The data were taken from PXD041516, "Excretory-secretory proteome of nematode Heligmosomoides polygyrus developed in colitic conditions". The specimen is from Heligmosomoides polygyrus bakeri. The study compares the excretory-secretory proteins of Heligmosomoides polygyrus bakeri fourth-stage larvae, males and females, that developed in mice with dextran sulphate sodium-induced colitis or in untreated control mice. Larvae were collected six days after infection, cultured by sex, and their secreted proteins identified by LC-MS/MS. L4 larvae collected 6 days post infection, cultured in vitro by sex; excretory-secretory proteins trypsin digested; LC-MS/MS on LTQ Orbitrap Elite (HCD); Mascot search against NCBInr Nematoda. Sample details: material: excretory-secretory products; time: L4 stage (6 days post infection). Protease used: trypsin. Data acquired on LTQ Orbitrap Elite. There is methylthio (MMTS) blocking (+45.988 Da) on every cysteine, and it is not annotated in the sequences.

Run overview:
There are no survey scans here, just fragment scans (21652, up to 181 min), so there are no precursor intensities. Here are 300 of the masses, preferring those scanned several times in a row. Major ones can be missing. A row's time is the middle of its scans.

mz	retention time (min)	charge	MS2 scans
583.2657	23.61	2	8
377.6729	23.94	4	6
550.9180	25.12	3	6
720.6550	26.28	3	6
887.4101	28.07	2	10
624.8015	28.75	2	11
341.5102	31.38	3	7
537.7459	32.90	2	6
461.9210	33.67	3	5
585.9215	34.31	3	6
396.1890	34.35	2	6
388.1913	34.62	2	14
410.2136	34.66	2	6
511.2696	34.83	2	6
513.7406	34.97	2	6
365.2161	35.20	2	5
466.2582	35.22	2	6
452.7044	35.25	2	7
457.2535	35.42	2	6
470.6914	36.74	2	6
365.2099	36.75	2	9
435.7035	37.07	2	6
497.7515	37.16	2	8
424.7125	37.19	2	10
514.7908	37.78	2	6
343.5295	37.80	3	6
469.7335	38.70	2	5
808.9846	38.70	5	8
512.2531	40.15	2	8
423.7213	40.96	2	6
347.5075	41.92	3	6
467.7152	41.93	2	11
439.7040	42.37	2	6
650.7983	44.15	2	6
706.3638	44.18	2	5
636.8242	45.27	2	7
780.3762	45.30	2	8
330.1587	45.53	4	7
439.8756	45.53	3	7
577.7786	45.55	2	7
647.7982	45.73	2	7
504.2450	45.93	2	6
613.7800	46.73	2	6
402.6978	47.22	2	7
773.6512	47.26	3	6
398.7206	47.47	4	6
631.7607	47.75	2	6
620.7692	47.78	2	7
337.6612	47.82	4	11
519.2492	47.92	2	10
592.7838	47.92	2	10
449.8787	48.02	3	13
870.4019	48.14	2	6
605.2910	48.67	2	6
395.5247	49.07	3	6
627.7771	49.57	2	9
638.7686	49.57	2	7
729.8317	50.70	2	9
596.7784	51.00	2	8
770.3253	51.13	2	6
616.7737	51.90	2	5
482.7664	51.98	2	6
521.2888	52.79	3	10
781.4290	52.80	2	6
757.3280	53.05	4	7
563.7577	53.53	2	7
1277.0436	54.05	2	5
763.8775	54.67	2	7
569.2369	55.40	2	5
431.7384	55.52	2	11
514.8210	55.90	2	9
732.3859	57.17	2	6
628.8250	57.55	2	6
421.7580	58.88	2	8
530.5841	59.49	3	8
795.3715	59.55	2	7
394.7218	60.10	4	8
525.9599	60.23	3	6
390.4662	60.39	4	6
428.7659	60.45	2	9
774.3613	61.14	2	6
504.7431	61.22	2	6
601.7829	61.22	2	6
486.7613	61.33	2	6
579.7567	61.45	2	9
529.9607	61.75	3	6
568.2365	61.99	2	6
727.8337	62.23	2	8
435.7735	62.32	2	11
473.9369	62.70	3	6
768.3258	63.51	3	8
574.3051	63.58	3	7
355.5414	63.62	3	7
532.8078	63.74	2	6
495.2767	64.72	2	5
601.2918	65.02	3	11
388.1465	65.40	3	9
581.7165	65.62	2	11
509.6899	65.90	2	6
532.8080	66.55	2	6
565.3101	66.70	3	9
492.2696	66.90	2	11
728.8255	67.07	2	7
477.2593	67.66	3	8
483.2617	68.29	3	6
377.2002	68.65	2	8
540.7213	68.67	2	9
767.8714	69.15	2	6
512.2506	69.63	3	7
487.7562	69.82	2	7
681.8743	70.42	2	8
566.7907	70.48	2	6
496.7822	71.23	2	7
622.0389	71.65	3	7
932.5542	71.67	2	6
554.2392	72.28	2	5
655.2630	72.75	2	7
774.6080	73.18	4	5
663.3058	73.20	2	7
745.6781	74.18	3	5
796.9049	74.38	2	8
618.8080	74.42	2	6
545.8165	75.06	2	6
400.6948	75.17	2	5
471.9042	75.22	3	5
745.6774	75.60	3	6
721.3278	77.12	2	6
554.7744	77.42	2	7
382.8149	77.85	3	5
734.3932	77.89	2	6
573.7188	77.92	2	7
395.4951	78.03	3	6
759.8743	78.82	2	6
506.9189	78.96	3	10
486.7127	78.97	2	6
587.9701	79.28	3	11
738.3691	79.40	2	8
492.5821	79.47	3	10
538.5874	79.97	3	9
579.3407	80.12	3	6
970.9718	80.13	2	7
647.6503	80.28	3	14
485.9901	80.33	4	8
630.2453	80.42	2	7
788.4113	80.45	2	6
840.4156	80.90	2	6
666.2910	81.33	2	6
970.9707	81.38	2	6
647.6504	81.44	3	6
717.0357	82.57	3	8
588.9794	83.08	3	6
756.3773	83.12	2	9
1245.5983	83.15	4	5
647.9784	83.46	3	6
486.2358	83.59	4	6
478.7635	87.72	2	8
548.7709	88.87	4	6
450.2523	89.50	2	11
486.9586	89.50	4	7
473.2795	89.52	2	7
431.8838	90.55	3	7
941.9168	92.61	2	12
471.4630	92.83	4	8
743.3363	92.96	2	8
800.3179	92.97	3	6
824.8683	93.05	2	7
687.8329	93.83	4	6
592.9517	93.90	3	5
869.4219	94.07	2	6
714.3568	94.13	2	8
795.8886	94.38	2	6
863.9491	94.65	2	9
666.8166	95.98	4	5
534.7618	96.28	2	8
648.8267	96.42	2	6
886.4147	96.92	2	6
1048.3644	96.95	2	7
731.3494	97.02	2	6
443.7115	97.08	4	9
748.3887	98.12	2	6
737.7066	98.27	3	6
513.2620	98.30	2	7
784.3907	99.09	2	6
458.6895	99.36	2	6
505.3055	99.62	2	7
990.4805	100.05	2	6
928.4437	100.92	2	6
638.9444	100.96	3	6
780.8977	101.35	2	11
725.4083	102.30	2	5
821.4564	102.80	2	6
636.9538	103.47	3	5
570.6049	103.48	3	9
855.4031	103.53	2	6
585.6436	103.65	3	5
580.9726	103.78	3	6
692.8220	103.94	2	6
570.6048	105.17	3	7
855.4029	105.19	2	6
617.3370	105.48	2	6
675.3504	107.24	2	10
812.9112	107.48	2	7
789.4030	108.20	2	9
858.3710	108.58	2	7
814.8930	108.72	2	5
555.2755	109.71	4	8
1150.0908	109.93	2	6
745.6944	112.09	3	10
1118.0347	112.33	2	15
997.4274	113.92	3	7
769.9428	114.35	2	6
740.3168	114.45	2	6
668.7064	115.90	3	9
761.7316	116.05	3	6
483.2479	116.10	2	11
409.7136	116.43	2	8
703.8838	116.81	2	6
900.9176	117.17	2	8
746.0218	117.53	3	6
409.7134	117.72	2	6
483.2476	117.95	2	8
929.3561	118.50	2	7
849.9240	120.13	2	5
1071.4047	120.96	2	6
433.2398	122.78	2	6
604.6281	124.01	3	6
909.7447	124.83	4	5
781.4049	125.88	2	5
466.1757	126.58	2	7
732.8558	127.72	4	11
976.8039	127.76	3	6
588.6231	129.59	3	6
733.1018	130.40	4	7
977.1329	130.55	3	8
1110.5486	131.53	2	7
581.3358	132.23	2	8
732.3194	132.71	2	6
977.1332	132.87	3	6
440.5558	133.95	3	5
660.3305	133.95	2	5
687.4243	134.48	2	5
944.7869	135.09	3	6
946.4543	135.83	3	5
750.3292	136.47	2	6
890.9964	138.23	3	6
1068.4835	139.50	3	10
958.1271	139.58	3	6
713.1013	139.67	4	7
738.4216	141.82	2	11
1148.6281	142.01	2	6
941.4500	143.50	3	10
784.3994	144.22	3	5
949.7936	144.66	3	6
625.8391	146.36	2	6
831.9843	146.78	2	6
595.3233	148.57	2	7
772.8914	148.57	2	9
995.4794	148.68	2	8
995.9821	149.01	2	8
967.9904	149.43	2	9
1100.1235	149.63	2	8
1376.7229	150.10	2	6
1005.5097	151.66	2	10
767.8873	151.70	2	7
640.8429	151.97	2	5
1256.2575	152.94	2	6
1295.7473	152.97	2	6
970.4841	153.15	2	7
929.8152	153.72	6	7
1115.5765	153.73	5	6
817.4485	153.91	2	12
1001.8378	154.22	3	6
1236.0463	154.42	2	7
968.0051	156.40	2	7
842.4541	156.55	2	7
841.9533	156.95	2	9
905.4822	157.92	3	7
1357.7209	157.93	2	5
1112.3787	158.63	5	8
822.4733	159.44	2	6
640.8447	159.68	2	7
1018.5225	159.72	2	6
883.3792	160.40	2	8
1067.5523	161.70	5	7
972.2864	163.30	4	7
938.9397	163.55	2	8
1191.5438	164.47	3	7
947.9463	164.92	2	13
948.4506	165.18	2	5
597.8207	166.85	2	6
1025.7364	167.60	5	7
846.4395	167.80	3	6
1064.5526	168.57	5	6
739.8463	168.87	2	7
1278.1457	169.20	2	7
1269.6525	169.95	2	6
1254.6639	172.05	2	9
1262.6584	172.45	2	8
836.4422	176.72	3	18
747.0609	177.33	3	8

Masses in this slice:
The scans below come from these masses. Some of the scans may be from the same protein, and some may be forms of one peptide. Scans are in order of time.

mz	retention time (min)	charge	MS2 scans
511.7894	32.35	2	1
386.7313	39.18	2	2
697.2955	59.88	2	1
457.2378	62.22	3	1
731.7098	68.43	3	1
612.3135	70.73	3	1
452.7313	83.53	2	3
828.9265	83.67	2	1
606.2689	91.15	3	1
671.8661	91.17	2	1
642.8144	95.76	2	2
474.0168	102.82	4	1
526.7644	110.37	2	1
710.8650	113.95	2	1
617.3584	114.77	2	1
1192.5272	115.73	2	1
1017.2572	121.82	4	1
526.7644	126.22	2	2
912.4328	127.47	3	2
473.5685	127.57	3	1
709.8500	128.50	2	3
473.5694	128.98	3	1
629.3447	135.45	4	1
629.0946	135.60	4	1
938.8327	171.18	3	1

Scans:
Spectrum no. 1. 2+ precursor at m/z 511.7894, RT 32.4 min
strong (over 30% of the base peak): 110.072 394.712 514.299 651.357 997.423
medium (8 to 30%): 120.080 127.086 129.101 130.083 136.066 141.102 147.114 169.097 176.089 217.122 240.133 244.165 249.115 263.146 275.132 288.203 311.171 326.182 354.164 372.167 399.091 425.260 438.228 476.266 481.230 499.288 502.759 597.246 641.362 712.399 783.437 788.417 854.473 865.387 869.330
Assignment: APAAAAAPSAPK, strong, 90%
Source protein: Large ribosomal subunit protein P2 (HPBE_LOCUS947, A0A183F454)
Assigned peaks: 129.101 y(1)-18, 141.102 a(2), 147.114 y(1), 169.097 b(2), 240.133 b(3), 244.165 y(2), 311.171 b(4), 476.266 y(11)^2, 499.288 y(5), 641.362 y(7), 712.399 y(8), 783.437 y(9), 854.473 y(10)

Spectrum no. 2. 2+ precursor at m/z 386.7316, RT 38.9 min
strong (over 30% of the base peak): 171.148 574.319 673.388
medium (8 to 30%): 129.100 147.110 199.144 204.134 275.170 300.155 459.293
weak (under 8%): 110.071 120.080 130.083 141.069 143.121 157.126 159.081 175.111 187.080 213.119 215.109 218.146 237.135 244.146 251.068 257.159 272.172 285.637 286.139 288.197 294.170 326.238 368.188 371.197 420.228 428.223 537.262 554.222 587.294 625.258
Assignment: VVDALAGK, very strong, 99%
Source protein: Large ribosomal subunit protein P2 (HPBE_LOCUS947, A0A183F454)
Assigned peaks: 147.110 y(1), 171.148 a(2), 199.144 b(2), 204.134 y(2), 257.159 y(3)-18, 275.170 y(3), 286.139 int. VDA, 300.155 int. DAL, 459.293 y(5), 574.319 y(6), 673.388 y(7)

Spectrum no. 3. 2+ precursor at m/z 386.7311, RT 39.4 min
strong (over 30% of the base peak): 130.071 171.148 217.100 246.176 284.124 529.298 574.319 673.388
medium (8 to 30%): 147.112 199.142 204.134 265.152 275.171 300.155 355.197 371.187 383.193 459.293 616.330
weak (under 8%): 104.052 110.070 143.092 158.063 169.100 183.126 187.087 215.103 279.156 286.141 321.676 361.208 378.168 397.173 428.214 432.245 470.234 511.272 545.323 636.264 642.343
Same precursor as scan 2. Shared peaks include scan 2's b(2), y(1), y(2), y(3), y(5), y(6) and y(7).
Assignment: VVDALAGK, very strong, 99%
Source protein: Large ribosomal subunit protein P2 (HPBE_LOCUS947, A0A183F454)
Assigned peaks: 147.112 y(1), 171.148 a(2), 199.142 b(2), 204.134 y(2), 215.103 int. VD, 275.171 y(3), 286.141 int. VDA, 300.155 int. DAL, 459.293 y(5), 574.319 y(6), 673.388 y(7)

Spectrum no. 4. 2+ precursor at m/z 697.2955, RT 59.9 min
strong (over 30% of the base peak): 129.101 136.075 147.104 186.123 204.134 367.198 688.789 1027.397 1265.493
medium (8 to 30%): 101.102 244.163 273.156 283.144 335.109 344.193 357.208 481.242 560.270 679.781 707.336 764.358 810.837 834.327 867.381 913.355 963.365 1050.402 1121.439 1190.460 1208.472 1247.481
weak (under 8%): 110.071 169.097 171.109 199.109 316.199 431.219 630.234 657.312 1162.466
Assignment: KGSASEFGCNYGK, very strong, 99%
Source protein: SCP domain-containing protein (HPBE_LOCUS21667, A0A183GGP9)
Assigned peaks: 129.101 y(1)-18, 136.075 imm Y, 169.097 b(2)-17, 186.123 b(2), 204.134 y(2), 273.156 b(3), 316.199 a(4), 344.193 b(4), 367.198 y(3), 481.242 y(4), 560.270 b(6), 630.234 y(5), 688.789 precursor-17^2, 707.336 b(7), 764.358 b(8), 834.327 y(7), 913.355 b(9), 963.365 y(8), 1027.397 b(10), 1050.402 y(9), 1121.439 y(10), 1162.466 a(11), 1190.460 b(11), 1208.472 y(11), 1247.481 b(12), 1265.493 y(12)

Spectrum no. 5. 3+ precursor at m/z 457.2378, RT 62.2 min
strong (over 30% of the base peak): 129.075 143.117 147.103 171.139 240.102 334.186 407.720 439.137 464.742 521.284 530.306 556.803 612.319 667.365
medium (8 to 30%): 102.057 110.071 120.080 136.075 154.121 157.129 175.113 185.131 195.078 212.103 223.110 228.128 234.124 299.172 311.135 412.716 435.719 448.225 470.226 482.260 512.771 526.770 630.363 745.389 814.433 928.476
Assignment: EQALNFHNQLR, very strong, 99%
Source protein: SCP domain-containing protein (HPBE_LOCUS9847, A0A183FQ65)
Assigned peaks: 110.071 imm H, 120.080 imm F, 299.172 int. ALN, 311.135 b(3)-18, 334.186 y(5)^2, 407.720 y(6)^2, 464.742 y(7)^2, 512.771 y(8)-17^2, 521.284 y(8)^2, 530.306 y(4), 556.803 y(9)^2, 612.319 y(10)-17^2, 667.365 y(5), 814.433 y(6), 928.476 y(7)

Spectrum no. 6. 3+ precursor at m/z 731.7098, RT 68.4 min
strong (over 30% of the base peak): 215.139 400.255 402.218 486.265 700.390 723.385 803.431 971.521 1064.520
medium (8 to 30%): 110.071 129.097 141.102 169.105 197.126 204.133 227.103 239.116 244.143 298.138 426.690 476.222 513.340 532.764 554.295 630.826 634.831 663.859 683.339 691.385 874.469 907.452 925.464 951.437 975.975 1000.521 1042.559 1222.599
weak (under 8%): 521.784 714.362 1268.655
Assignment: EIEADKPAAPEAPAPVYEAPK, strong, 90%
Source protein: Immunoglobulin I-set domain protein (HPBE_LOCUS6283, A0A3P8B708)
Assigned peaks: 215.139 a(2), 298.138 int. APE, 402.218 y(7)^2, 486.265 y(9)^2, 521.784 y(10)^2, 634.831 y(12)^2, 803.431 y(7), 874.469 y(8), 907.452 b(9)-18, 925.464 b(9), 971.521 y(9), 1042.559 y(10), 1222.599 b(12), 1268.655 y(12)

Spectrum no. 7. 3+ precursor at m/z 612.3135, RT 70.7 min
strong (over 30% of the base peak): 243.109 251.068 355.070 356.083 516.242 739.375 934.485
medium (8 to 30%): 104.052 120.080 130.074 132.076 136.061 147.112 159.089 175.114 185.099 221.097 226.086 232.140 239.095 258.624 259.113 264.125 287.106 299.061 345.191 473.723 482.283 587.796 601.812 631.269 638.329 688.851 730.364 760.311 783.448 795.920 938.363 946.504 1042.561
Assignment: NQITTTNNYSTLHIGR selected as M+2, very strong, 99%
Source protein: Immunoglobulin I-set domain protein (HPBE_LOCUS6283, A0A3P8B708)
Assigned peaks: 226.086 b(2)-17, 232.140 y(2), 243.109 b(2), 482.283 y(4), 587.796 y(10)^2, 638.329 y(11)^2, 688.851 y(12)^2, 730.364 y(13)-18^2, 739.375 y(13)^2, 783.448 y(7), 795.920 y(14)^2, 946.504 y(8), 1042.561 y(9)-18

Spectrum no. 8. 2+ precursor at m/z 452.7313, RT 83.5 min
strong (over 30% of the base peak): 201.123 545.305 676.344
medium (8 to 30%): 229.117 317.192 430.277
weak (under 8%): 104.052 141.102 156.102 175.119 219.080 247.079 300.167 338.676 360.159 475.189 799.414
Assignment: DIMDLAAR, very strong, 99%
Source protein: SCP domain-containing protein (HPBE_LOCUS21667, A0A183GGP9)
Assigned peaks: 104.052 imm M, 175.119 y(1), 201.123 a(2), 229.117 b(2), 300.167 y(3)-17, 317.192 y(3), 338.676 y(6)^2, 360.159 b(3), 430.277 y(4), 475.189 b(4), 545.305 y(5), 676.344 y(6)

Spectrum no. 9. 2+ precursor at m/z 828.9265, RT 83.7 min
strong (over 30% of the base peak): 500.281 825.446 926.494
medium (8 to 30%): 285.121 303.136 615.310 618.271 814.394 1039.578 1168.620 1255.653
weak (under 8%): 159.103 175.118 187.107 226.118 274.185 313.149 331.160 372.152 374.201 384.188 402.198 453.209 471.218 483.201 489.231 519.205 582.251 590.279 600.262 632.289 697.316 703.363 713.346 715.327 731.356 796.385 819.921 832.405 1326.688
Assignment: VSGSASELTPIDPEVR, very strong, 99%
Source protein: Transthyretin-like family protein (HPBE_LOCUS19492, A0A183GBK8)
Assigned peaks: 175.118 y(1), 187.107 b(2), 226.118 b(3)-18, 274.185 y(2), 313.149 b(4)-18, 331.160 b(4), 374.201 a(5), 384.188 b(5)-18, 402.198 b(5), 471.218 b(6)-18, 489.231 b(6), 500.281 y(4), 590.279 a(7), 600.262 b(7)-18, 615.310 y(5), 618.271 b(7), 703.363 a(8), 713.346 b(8)-18, 731.356 b(8), 814.394 b(9)-18, 819.921 precursor-18^2, 825.446 y(7), 832.405 b(9), 926.494 y(8), 1039.578 y(9), 1168.620 y(10), 1255.653 y(11), 1326.688 y(12)

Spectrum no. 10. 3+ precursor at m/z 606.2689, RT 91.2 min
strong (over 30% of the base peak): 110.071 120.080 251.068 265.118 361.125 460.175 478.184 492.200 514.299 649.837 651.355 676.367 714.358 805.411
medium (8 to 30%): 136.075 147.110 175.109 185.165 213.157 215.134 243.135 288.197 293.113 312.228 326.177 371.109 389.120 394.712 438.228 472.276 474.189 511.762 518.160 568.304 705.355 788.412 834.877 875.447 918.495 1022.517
Assignment: unassigned

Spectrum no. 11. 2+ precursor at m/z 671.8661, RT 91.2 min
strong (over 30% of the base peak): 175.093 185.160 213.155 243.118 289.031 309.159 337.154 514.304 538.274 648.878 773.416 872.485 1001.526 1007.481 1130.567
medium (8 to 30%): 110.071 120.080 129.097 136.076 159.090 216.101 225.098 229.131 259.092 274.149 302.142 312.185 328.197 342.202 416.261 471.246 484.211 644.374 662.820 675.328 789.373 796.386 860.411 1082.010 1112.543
Assignment: VIEEVEEVIQR, very strong, 99%
Source protein: Immunoglobulin I-set domain protein (HPBE_LOCUS6283, A0A3P8B708)
Assigned peaks: 342.202 b(3), 416.261 y(3), 471.246 b(4), 644.374 y(5), 773.416 y(6), 872.485 y(7), 1001.526 y(8), 1130.567 y(9)

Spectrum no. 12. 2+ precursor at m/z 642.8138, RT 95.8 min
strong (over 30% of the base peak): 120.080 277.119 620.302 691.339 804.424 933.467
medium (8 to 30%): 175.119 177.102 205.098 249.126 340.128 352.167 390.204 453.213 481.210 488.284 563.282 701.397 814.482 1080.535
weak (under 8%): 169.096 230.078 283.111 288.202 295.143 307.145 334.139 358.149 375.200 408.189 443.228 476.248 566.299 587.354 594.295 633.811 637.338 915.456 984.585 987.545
Assignment: GFFELAGSTAER, very strong, 99%
Source protein: Transthyretin-like family protein (HPBE_LOCUS19492, A0A183GBK8)
Assigned peaks: 120.080 imm F, 175.119 y(1), 177.102 a(2), 205.098 b(2), 249.126 int. FE-28, 277.119 int. FE, 295.143 int. FF, 352.167 b(3), 375.200 y(3), 390.204 int. FEL, 453.213 a(4), 476.248 y(4), 481.210 b(4), 563.282 y(5), 566.299 a(5), 594.295 b(5), 620.302 y(6), 633.811 precursor-18^2, 691.339 y(7), 804.424 y(8), 915.456 y(9)-18, 933.467 y(9), 1080.535 y(10)

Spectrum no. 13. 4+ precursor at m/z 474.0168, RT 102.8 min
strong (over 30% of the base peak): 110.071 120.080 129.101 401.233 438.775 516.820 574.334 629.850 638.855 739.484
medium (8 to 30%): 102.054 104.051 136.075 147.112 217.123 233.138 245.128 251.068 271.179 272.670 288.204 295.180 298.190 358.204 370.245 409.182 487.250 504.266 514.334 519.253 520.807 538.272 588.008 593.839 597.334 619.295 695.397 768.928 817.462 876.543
Assignment: MKPFIEDGVHPQLLIR, very strong, 99%
Source protein: T-complex protein 1 subunit eta (HPBE_LOCUS15615, A0A183G2R0)
Assigned peaks: 102.054 imm E, 104.051 imm M, 110.071 imm H, 120.080 imm F, 245.128 int. PF, 271.179 y(2)-17, 288.204 y(2), 370.245 y(6)^2, 409.182 int. DGVH, 438.775 y(7)^2, 504.266 b(4), 516.820 y(9)^2, 574.334 y(10)^2, 588.008 y(15)^3, 629.850 y(11)-18^2, 638.855 y(11)^2, 695.397 y(12)^2, 739.484 y(6), 768.928 y(13)^2, 817.462 y(14)^2, 876.543 y(7)

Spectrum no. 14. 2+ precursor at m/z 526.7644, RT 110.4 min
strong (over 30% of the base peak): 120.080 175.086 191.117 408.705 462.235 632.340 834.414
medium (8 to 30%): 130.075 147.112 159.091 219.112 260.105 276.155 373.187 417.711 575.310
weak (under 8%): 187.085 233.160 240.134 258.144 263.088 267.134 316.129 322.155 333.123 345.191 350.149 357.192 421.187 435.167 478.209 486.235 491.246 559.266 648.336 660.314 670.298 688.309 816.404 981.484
Assignment: YWQIWEK, moderate, 80%; else something else, very weak, 20%
Source protein: RNA helicase (HPBE_LOCUS20487, A0A3P8FD91), if the peptide is right
Assigned peaks: 147.112 y(1), 159.091 imm W, 258.144 y(2)-18, 276.155 y(2), 322.155 a(2), 350.149 b(2), 462.235 y(3), 478.209 b(3), 575.310 y(4)

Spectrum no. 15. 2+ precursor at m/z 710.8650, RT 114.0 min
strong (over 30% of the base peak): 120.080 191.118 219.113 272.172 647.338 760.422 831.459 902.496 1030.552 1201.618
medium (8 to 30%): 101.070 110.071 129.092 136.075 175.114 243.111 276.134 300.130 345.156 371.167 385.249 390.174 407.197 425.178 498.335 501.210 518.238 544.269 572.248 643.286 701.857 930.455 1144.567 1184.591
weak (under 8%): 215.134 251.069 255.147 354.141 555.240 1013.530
Assignment: FAGNQAAICLIPR selected as M+1, very strong, 99%
Source protein: Phenazine biosynthesis-like domain-containing protein 1 (HPBE_LOCUS17509, A0A183G6Z6)
Assigned peaks: 101.070 imm Q, 120.080 imm F, 191.118 a(2), 219.113 b(2), 243.111 int. NQ, 255.147 y(2)-17, 272.172 y(2), 276.134 b(3), 300.130 int. GNQ, 371.167 int. AGNQ, 390.174 b(4), 498.335 y(4), 501.210 b(5)-17, 518.238 b(5), 572.248 b(6)-17, 643.286 b(7)-17, 647.338 y(5), 701.857 precursor-17^2, 760.422 y(6), 831.459 y(7), 902.496 y(8), 1013.530 y(9)-17, 1030.552 y(9), 1184.591 y(11)-17, 1201.618 y(11)

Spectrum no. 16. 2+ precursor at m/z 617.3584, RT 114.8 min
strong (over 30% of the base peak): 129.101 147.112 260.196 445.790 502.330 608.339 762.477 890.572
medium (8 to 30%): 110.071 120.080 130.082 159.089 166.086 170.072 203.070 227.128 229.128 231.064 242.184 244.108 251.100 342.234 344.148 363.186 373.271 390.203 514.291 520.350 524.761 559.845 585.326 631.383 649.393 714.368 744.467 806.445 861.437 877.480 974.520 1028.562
Assignment: DDLKLEFLLK, very strong, 99%
Source protein: SCP domain-containing protein (HPBE_LOCUS21667, A0A183GGP9)
Assigned peaks: 120.080 imm F, 129.101 y(1)-18, 147.112 y(1), 231.064 b(2), 260.196 y(2), 344.148 b(3), 390.203 int. LEF, 445.790 y(7)^2, 502.330 y(8)^2, 520.350 y(4), 559.845 y(9)^2, 585.326 b(5), 631.383 y(5)-18, 649.393 y(5), 714.368 b(6), 744.467 y(6)-18, 762.477 y(6), 861.437 b(7), 890.572 y(7), 974.520 b(8)

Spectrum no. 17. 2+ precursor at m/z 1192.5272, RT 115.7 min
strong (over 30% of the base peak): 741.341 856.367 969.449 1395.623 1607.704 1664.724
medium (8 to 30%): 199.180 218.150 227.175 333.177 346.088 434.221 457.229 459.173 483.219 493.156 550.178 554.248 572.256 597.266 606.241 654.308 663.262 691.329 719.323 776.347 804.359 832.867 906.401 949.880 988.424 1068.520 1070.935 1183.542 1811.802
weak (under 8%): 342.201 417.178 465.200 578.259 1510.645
Assignment: LIDDDFGPDPDDVLDSGYTDAK selected as M+1, very strong, 99%
Source protein: Transthyretin-like family protein (HPBE_LOCUS19492, A0A183GBK8)
Assigned peaks: 199.180 a(2), 218.150 y(2), 227.175 b(2), 333.177 y(3), 342.201 b(3), 346.088 int. DDD, 417.178 int. DFGP, 434.221 y(4), 457.229 b(4), 459.173 int. IDDD, 493.156 int. DDDF, 554.248 b(5)-18, 572.256 b(5), 654.308 y(6), 691.329 a(6), 719.323 b(6), 741.341 y(7), 776.347 b(7), 804.359 y(15)^2, 832.867 y(16)^2, 856.367 y(8), 906.401 y(17)^2, 969.449 y(9), 988.424 b(9), 1068.520 y(10), 1183.542 y(11), 1395.623 y(13), 1510.645 y(14), 1607.704 y(15), 1664.724 y(16), 1811.802 y(17)

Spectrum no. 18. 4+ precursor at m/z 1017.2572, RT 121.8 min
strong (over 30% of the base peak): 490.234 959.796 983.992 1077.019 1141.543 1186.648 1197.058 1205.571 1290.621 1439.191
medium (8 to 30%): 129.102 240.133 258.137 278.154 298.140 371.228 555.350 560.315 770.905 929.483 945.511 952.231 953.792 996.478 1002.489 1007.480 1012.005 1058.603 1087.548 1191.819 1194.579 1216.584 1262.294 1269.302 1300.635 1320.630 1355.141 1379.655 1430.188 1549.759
Assignment: EKPTFITQLQPAEGLQEGEPIHLEATFEPARDPDMK selected as M+3, strong, 90%
Source protein: Immunoglobulin I-set domain protein (HPBE_LOCUS6283, A0A3P8B708)
Assigned peaks: 129.102 y(1)-18, 240.133 b(2)-18, 278.154 y(2), 298.140 int. PAE, 490.234 y(4), 770.905 b(14)^2, 945.511 b(8), 952.231 y(34)^4, 959.796 y(26)^3, 983.992 y(17)^2, 1002.489 y(27)^3, 1012.005 precursor-18^4, 1058.603 b(9), 1077.019 y(19)^2, 1141.543 y(20)^2, 1186.648 b(10), 1197.058 y(21)-17^2, 1205.571 y(10), 1269.302 y(34)^3, 1290.621 y(23)^2, 1355.141 y(24)^2, 1430.188 y(26)-18^2, 1439.191 y(26)^2

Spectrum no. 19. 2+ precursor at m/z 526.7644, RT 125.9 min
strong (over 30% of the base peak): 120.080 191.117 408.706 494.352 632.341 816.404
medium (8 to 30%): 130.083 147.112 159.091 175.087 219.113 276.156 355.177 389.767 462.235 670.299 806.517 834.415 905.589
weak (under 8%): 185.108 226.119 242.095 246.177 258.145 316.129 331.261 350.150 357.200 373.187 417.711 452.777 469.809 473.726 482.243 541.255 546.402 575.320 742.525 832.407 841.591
Assignment: YWQIWEK, strong, 85%; else something else, very weak, 15%
Source protein: RNA helicase (HPBE_LOCUS20487, A0A3P8FD91)
Assigned peaks: 147.112 y(1), 159.091 imm W, 258.145 y(2)-18, 276.156 y(2), 350.150 b(2), 462.235 y(3), 575.320 y(4)

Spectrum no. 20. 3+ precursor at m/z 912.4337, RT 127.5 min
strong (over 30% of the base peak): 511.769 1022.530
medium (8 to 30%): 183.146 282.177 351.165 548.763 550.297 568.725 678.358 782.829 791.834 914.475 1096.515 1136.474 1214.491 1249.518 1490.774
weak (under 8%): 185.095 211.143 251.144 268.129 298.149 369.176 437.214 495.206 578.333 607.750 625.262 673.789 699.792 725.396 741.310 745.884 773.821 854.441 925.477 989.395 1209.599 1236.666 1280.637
Assignment: IHDAIQGCQSDPSTTIPAEFGLNFK, strong, 90%
Source protein: SCP domain-containing protein (HPBE_LOCUS9847, A0A183FQ65)
Assigned peaks: 211.143 int. IP, 437.214 b(4), 511.769 y(9)^2, 550.297 b(5), 578.333 y(5), 607.750 b(11)^2, 678.358 b(6), 699.792 b(13)^2, 725.396 y(6), 741.310 b(14)-18^2, 791.834 b(15)-18^2, 854.441 y(7), 925.477 y(8), 1022.530 y(9), 1214.491 b(11), 1236.666 y(11)

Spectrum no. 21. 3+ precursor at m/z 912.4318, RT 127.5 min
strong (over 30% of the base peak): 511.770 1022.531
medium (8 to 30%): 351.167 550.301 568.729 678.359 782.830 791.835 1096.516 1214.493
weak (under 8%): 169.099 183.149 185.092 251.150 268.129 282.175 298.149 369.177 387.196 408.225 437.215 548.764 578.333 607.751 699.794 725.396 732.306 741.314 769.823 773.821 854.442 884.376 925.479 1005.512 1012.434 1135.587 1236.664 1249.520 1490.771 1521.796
Same precursor as scan 20 and at about the same time. The peaks in common include scan 20's b(13)^2, y(5), y(6), y(7), y(8), y(9), y(9)^2 and y(11).
Assignment: IHDAIQGCQSDPSTTIPAEFGLNFK, very strong, 99%
Source protein: SCP domain-containing protein (HPBE_LOCUS9847, A0A183FQ65)
Assigned peaks: 169.099 int. PA, 185.092 int. PS, 251.150 b(2), 408.225 y(3), 437.215 b(4), 511.770 y(9)^2, 550.301 b(5), 578.333 y(5), 607.751 b(11)^2, 678.359 b(6), 699.794 b(13)^2, 725.396 y(6), 741.314 b(14)-18^2, 791.835 b(15)-18^2, 854.442 y(7), 884.376 b(8), 925.479 y(8), 1005.512 y(9)-17, 1012.434 b(9), 1022.531 y(9), 1214.493 b(11), 1236.664 y(11), 1521.796 y(14)

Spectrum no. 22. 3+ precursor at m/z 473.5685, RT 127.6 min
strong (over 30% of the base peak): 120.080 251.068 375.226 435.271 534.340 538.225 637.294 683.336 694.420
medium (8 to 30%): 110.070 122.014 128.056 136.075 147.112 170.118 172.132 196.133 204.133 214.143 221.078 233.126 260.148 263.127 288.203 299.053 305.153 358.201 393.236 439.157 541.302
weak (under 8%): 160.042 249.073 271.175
Assignment: DGEHVVVCVFLR, very strong, 99%
Source protein: SCP domain-containing protein (HPBE_LOCUS21667, A0A183GGP9)
Assigned peaks: 110.070 imm H, 120.080 imm F, 221.078 int. VC-28, 249.073 int. VC, 271.175 y(2)-17, 288.203 y(2), 435.271 y(3), 439.157 b(4), 534.340 y(4), 538.225 b(5), 637.294 b(6), 683.336 y(5)

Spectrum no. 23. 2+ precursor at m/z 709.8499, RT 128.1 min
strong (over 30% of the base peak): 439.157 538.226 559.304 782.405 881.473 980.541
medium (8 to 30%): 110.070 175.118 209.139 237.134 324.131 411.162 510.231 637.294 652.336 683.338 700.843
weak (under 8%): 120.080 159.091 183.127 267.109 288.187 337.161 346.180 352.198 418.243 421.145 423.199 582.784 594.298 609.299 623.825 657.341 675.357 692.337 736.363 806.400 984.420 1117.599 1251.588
The same neutral mass as scan 22, at another charge. The peaks in common include that scan's b(4), b(5), b(6) and y(5).
Assignment: DGEHVVVCVFLR, very strong, 99%
Source protein: SCP domain-containing protein (HPBE_LOCUS21667, A0A183GGP9)
Assigned peaks: 110.070 imm H, 120.080 imm F, 175.118 y(1), 209.139 int. HV-28, 237.134 int. HV, 267.109 int. EH, 324.131 int. GEH, 411.162 a(4), 418.243 y(3)-17, 421.145 b(4)-18, 423.199 int. GEHV, 439.157 b(4), 510.231 a(5), 538.226 b(5), 559.304 y(9)^2, 609.299 a(6), 623.825 y(10)^2, 637.294 b(6), 652.336 y(11)^2, 683.338 y(5), 700.843 precursor-18^2, 736.363 b(7), 782.405 y(6), 881.473 y(7), 980.541 y(8), 984.420 b(9), 1117.599 y(9)

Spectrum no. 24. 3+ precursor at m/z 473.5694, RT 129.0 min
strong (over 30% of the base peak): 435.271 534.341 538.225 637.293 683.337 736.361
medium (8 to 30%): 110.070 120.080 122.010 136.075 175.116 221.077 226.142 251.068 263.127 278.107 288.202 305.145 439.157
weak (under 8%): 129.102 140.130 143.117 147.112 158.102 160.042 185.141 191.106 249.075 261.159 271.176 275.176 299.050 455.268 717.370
The same neutral mass as scan 23, at another charge. Recurring here: that scan's b(4), b(5), b(6), b(7), y(1) and y(5).
Assignment: DGEHVVVCVFLR, very strong, 99%
Source protein: SCP domain-containing protein (HPBE_LOCUS21667, A0A183GGP9)
Assigned peaks: 110.070 imm H, 120.080 imm F, 175.116 y(1), 261.159 int. FL, 271.176 y(2)-17, 288.202 y(2), 435.271 y(3), 439.157 b(4), 534.341 y(4), 538.225 b(5), 637.293 b(6), 683.337 y(5), 736.361 b(7)

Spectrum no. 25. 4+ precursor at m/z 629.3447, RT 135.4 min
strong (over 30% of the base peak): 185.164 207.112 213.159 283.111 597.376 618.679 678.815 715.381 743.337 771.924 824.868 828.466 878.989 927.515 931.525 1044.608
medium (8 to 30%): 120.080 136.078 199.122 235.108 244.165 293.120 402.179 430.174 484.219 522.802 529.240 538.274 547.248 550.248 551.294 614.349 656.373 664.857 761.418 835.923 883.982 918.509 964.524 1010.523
Assignment: EGNFVLPTIITNLHHDDPVILR selected as M+1, strong, 90%
Source protein: aldehyde dehydrogenase (NAD(+)) (A0A183GHQ9)
Assigned peaks: 120.080 imm F, 430.174 b(4)-18, 529.240 b(5)-18, 547.248 b(5), 551.294 y(9)^2, 618.679 y(16)^3, 656.373 y(17)^3, 664.857 y(11)^2, 715.381 y(12)^2, 771.924 y(13)^2, 828.466 y(14)^2, 878.989 y(15)^2, 918.509 y(16)-18^2, 927.515 y(16)^2, 964.524 y(8)

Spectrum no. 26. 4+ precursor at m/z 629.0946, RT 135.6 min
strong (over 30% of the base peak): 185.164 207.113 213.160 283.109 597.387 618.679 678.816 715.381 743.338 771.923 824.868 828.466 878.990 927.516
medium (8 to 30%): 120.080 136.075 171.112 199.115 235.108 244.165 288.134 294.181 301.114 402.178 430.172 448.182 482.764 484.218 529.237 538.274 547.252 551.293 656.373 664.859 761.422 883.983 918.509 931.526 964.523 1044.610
Assignment: EGNFVLPTIITNLHHDDPVILR, very strong, 99%
Source protein: aldehyde dehydrogenase (NAD(+)) (A0A183GHQ9)
Assigned peaks: 120.080 imm F, 185.164 int. VL-28, 213.160 int. VL, 301.114 b(3), 430.172 b(4)-18, 448.182 b(4), 482.764 y(8)^2, 529.237 b(5)-18, 547.252 b(5), 551.293 y(9)^2, 618.679 y(16)^3, 656.373 y(17)^3, 664.859 y(11)^2, 715.381 y(12)^2, 771.923 y(13)^2, 828.466 y(14)^2, 878.990 y(15)^2, 918.509 y(16)-18^2, 927.516 y(16)^2, 964.523 y(8)

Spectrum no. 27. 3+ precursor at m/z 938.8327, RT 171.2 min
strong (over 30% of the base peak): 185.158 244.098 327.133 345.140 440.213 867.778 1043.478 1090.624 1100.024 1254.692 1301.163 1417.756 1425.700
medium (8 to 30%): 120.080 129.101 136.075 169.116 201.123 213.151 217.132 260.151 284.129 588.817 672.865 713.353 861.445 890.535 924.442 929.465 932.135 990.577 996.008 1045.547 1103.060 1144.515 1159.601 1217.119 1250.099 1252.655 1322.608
Assignment: VLPADLDVLITHTPALGYLDTFGSER selected as M+1, strong, 90%
Source protein: MBL fold metallo-hydrolase (A0A183F8I5)
Assigned peaks: 120.080 imm F, 136.075 imm Y, 713.353 y(13)^2, 867.778 y(24)^3, 924.442 y(8), 996.008 y(18)^2, 1045.547 y(19)^2, 1103.060 y(20)^2, 1144.515 y(10), 1159.601 y(21)^2, 1217.119 y(22)^2, 1301.163 y(24)^2, 1425.700 y(13)

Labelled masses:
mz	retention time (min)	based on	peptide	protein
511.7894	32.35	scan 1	APAAAAAPSAPK	Large ribosomal subunit protein P2 (A0A183F454)
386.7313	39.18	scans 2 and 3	VVDALAGK	Large ribosomal subunit protein P2 (A0A183F454)
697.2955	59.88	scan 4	KGSASEFGCNYGK	SCP domain-containing protein (A0A183GGP9)
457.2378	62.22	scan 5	EQALNFHNQLR	SCP domain-containing protein (A0A183FQ65)
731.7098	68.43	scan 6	EIEADKPAAPEAPAPVYEAPK	Immunoglobulin I-set domain protein (A0A3P8B708)
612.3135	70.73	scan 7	NQITTTNNYSTLHIGR selected as M+2	Immunoglobulin I-set domain protein (A0A3P8B708)
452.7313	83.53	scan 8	DIMDLAAR	SCP domain-containing protein (A0A183GGP9)
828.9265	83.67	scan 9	VSGSASELTPIDPEVR	Transthyretin-like family protein (A0A183GBK8)
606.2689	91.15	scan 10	unlabelled	-
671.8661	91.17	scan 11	VIEEVEEVIQR	Immunoglobulin I-set domain protein (A0A3P8B708)
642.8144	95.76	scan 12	GFFELAGSTAER	Transthyretin-like family protein (A0A183GBK8)
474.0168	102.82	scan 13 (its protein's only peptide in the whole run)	MKPFIEDGVHPQLLIR	T-complex protein 1 subunit eta (A0A183G2R0) (rests on one peptide)
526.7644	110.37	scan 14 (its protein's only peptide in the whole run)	YWQIWEK (uncertain)	RNA helicase (A0A3P8FD91), if the peptide is right (rests on one peptide)
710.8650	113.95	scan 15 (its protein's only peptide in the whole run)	FAGNQAAICLIPR selected as M+1	Phenazine biosynthesis-like domain-containing protein 1 (A0A183G6Z6) (rests on one peptide)
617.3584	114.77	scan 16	DDLKLEFLLK	SCP domain-containing protein (A0A183GGP9)
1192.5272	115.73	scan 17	LIDDDFGPDPDDVLDSGYTDAK selected as M+1	Transthyretin-like family protein (A0A183GBK8)
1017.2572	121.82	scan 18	EKPTFITQLQPAEGLQEGEPIHLEATFEPARDPDMK selected as M+3	Immunoglobulin I-set domain protein (A0A3P8B708)
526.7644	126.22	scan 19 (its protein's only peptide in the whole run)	YWQIWEK	RNA helicase (A0A3P8FD91) (rests on one peptide)
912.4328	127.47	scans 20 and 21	IHDAIQGCQSDPSTTIPAEFGLNFK	SCP domain-containing protein (A0A183FQ65)
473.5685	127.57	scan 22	DGEHVVVCVFLR	SCP domain-containing protein (A0A183GGP9)
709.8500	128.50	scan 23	DGEHVVVCVFLR	SCP domain-containing protein (A0A183GGP9)
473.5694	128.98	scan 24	DGEHVVVCVFLR	SCP domain-containing protein (A0A183GGP9)
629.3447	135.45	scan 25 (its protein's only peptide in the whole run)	EGNFVLPTIITNLHHDDPVILR selected as M+1	aldehyde dehydrogenase (NAD(+)) (A0A183GHQ9) (rests on one peptide)
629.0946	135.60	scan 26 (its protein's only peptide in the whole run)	EGNFVLPTIITNLHHDDPVILR	aldehyde dehydrogenase (NAD(+)) (A0A183GHQ9) (rests on one peptide)
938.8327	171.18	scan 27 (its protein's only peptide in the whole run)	VLPADLDVLITHTPALGYLDTFGSER selected as M+1	MBL fold metallo-hydrolase (A0A183F8I5) (rests on one peptide)

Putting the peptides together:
- Scans 1, 2 and 3: 2 peptides of Large ribosomal subunit protein P2 (HPBE_LOCUS947, A0A183F454). These scans cover residues 42-49 and 76-87 of its 109 residues.
- Scans 4, 8, 16, 22, 23 and 24: 4 peptides of SCP domain-containing protein (HPBE_LOCUS21667, A0A183GGP9). These scans cover residues 44-53, 114-121, 130-142 and 144-155 of its 155 residues.
- Scans 5, 20 and 21: 2 peptides of SCP domain-containing protein (HPBE_LOCUS9847, A0A183FQ65). These scans cover residues 38-48 and 85-109 of its 237 residues.
- Scans 6, 7, 11 and 18: 4 peptides of Immunoglobulin I-set domain protein (HPBE_LOCUS6283, A0A3P8B708). These scans cover residues 1792-1838, 2181-2201 and 3415-3430 of its 3783 residues.
- Scans 9, 12 and 17: 3 peptides of Transthyretin-like family protein (HPBE_LOCUS19492, A0A183GBK8). These scans cover residues 70-85 and 131-164 of its 191 residues.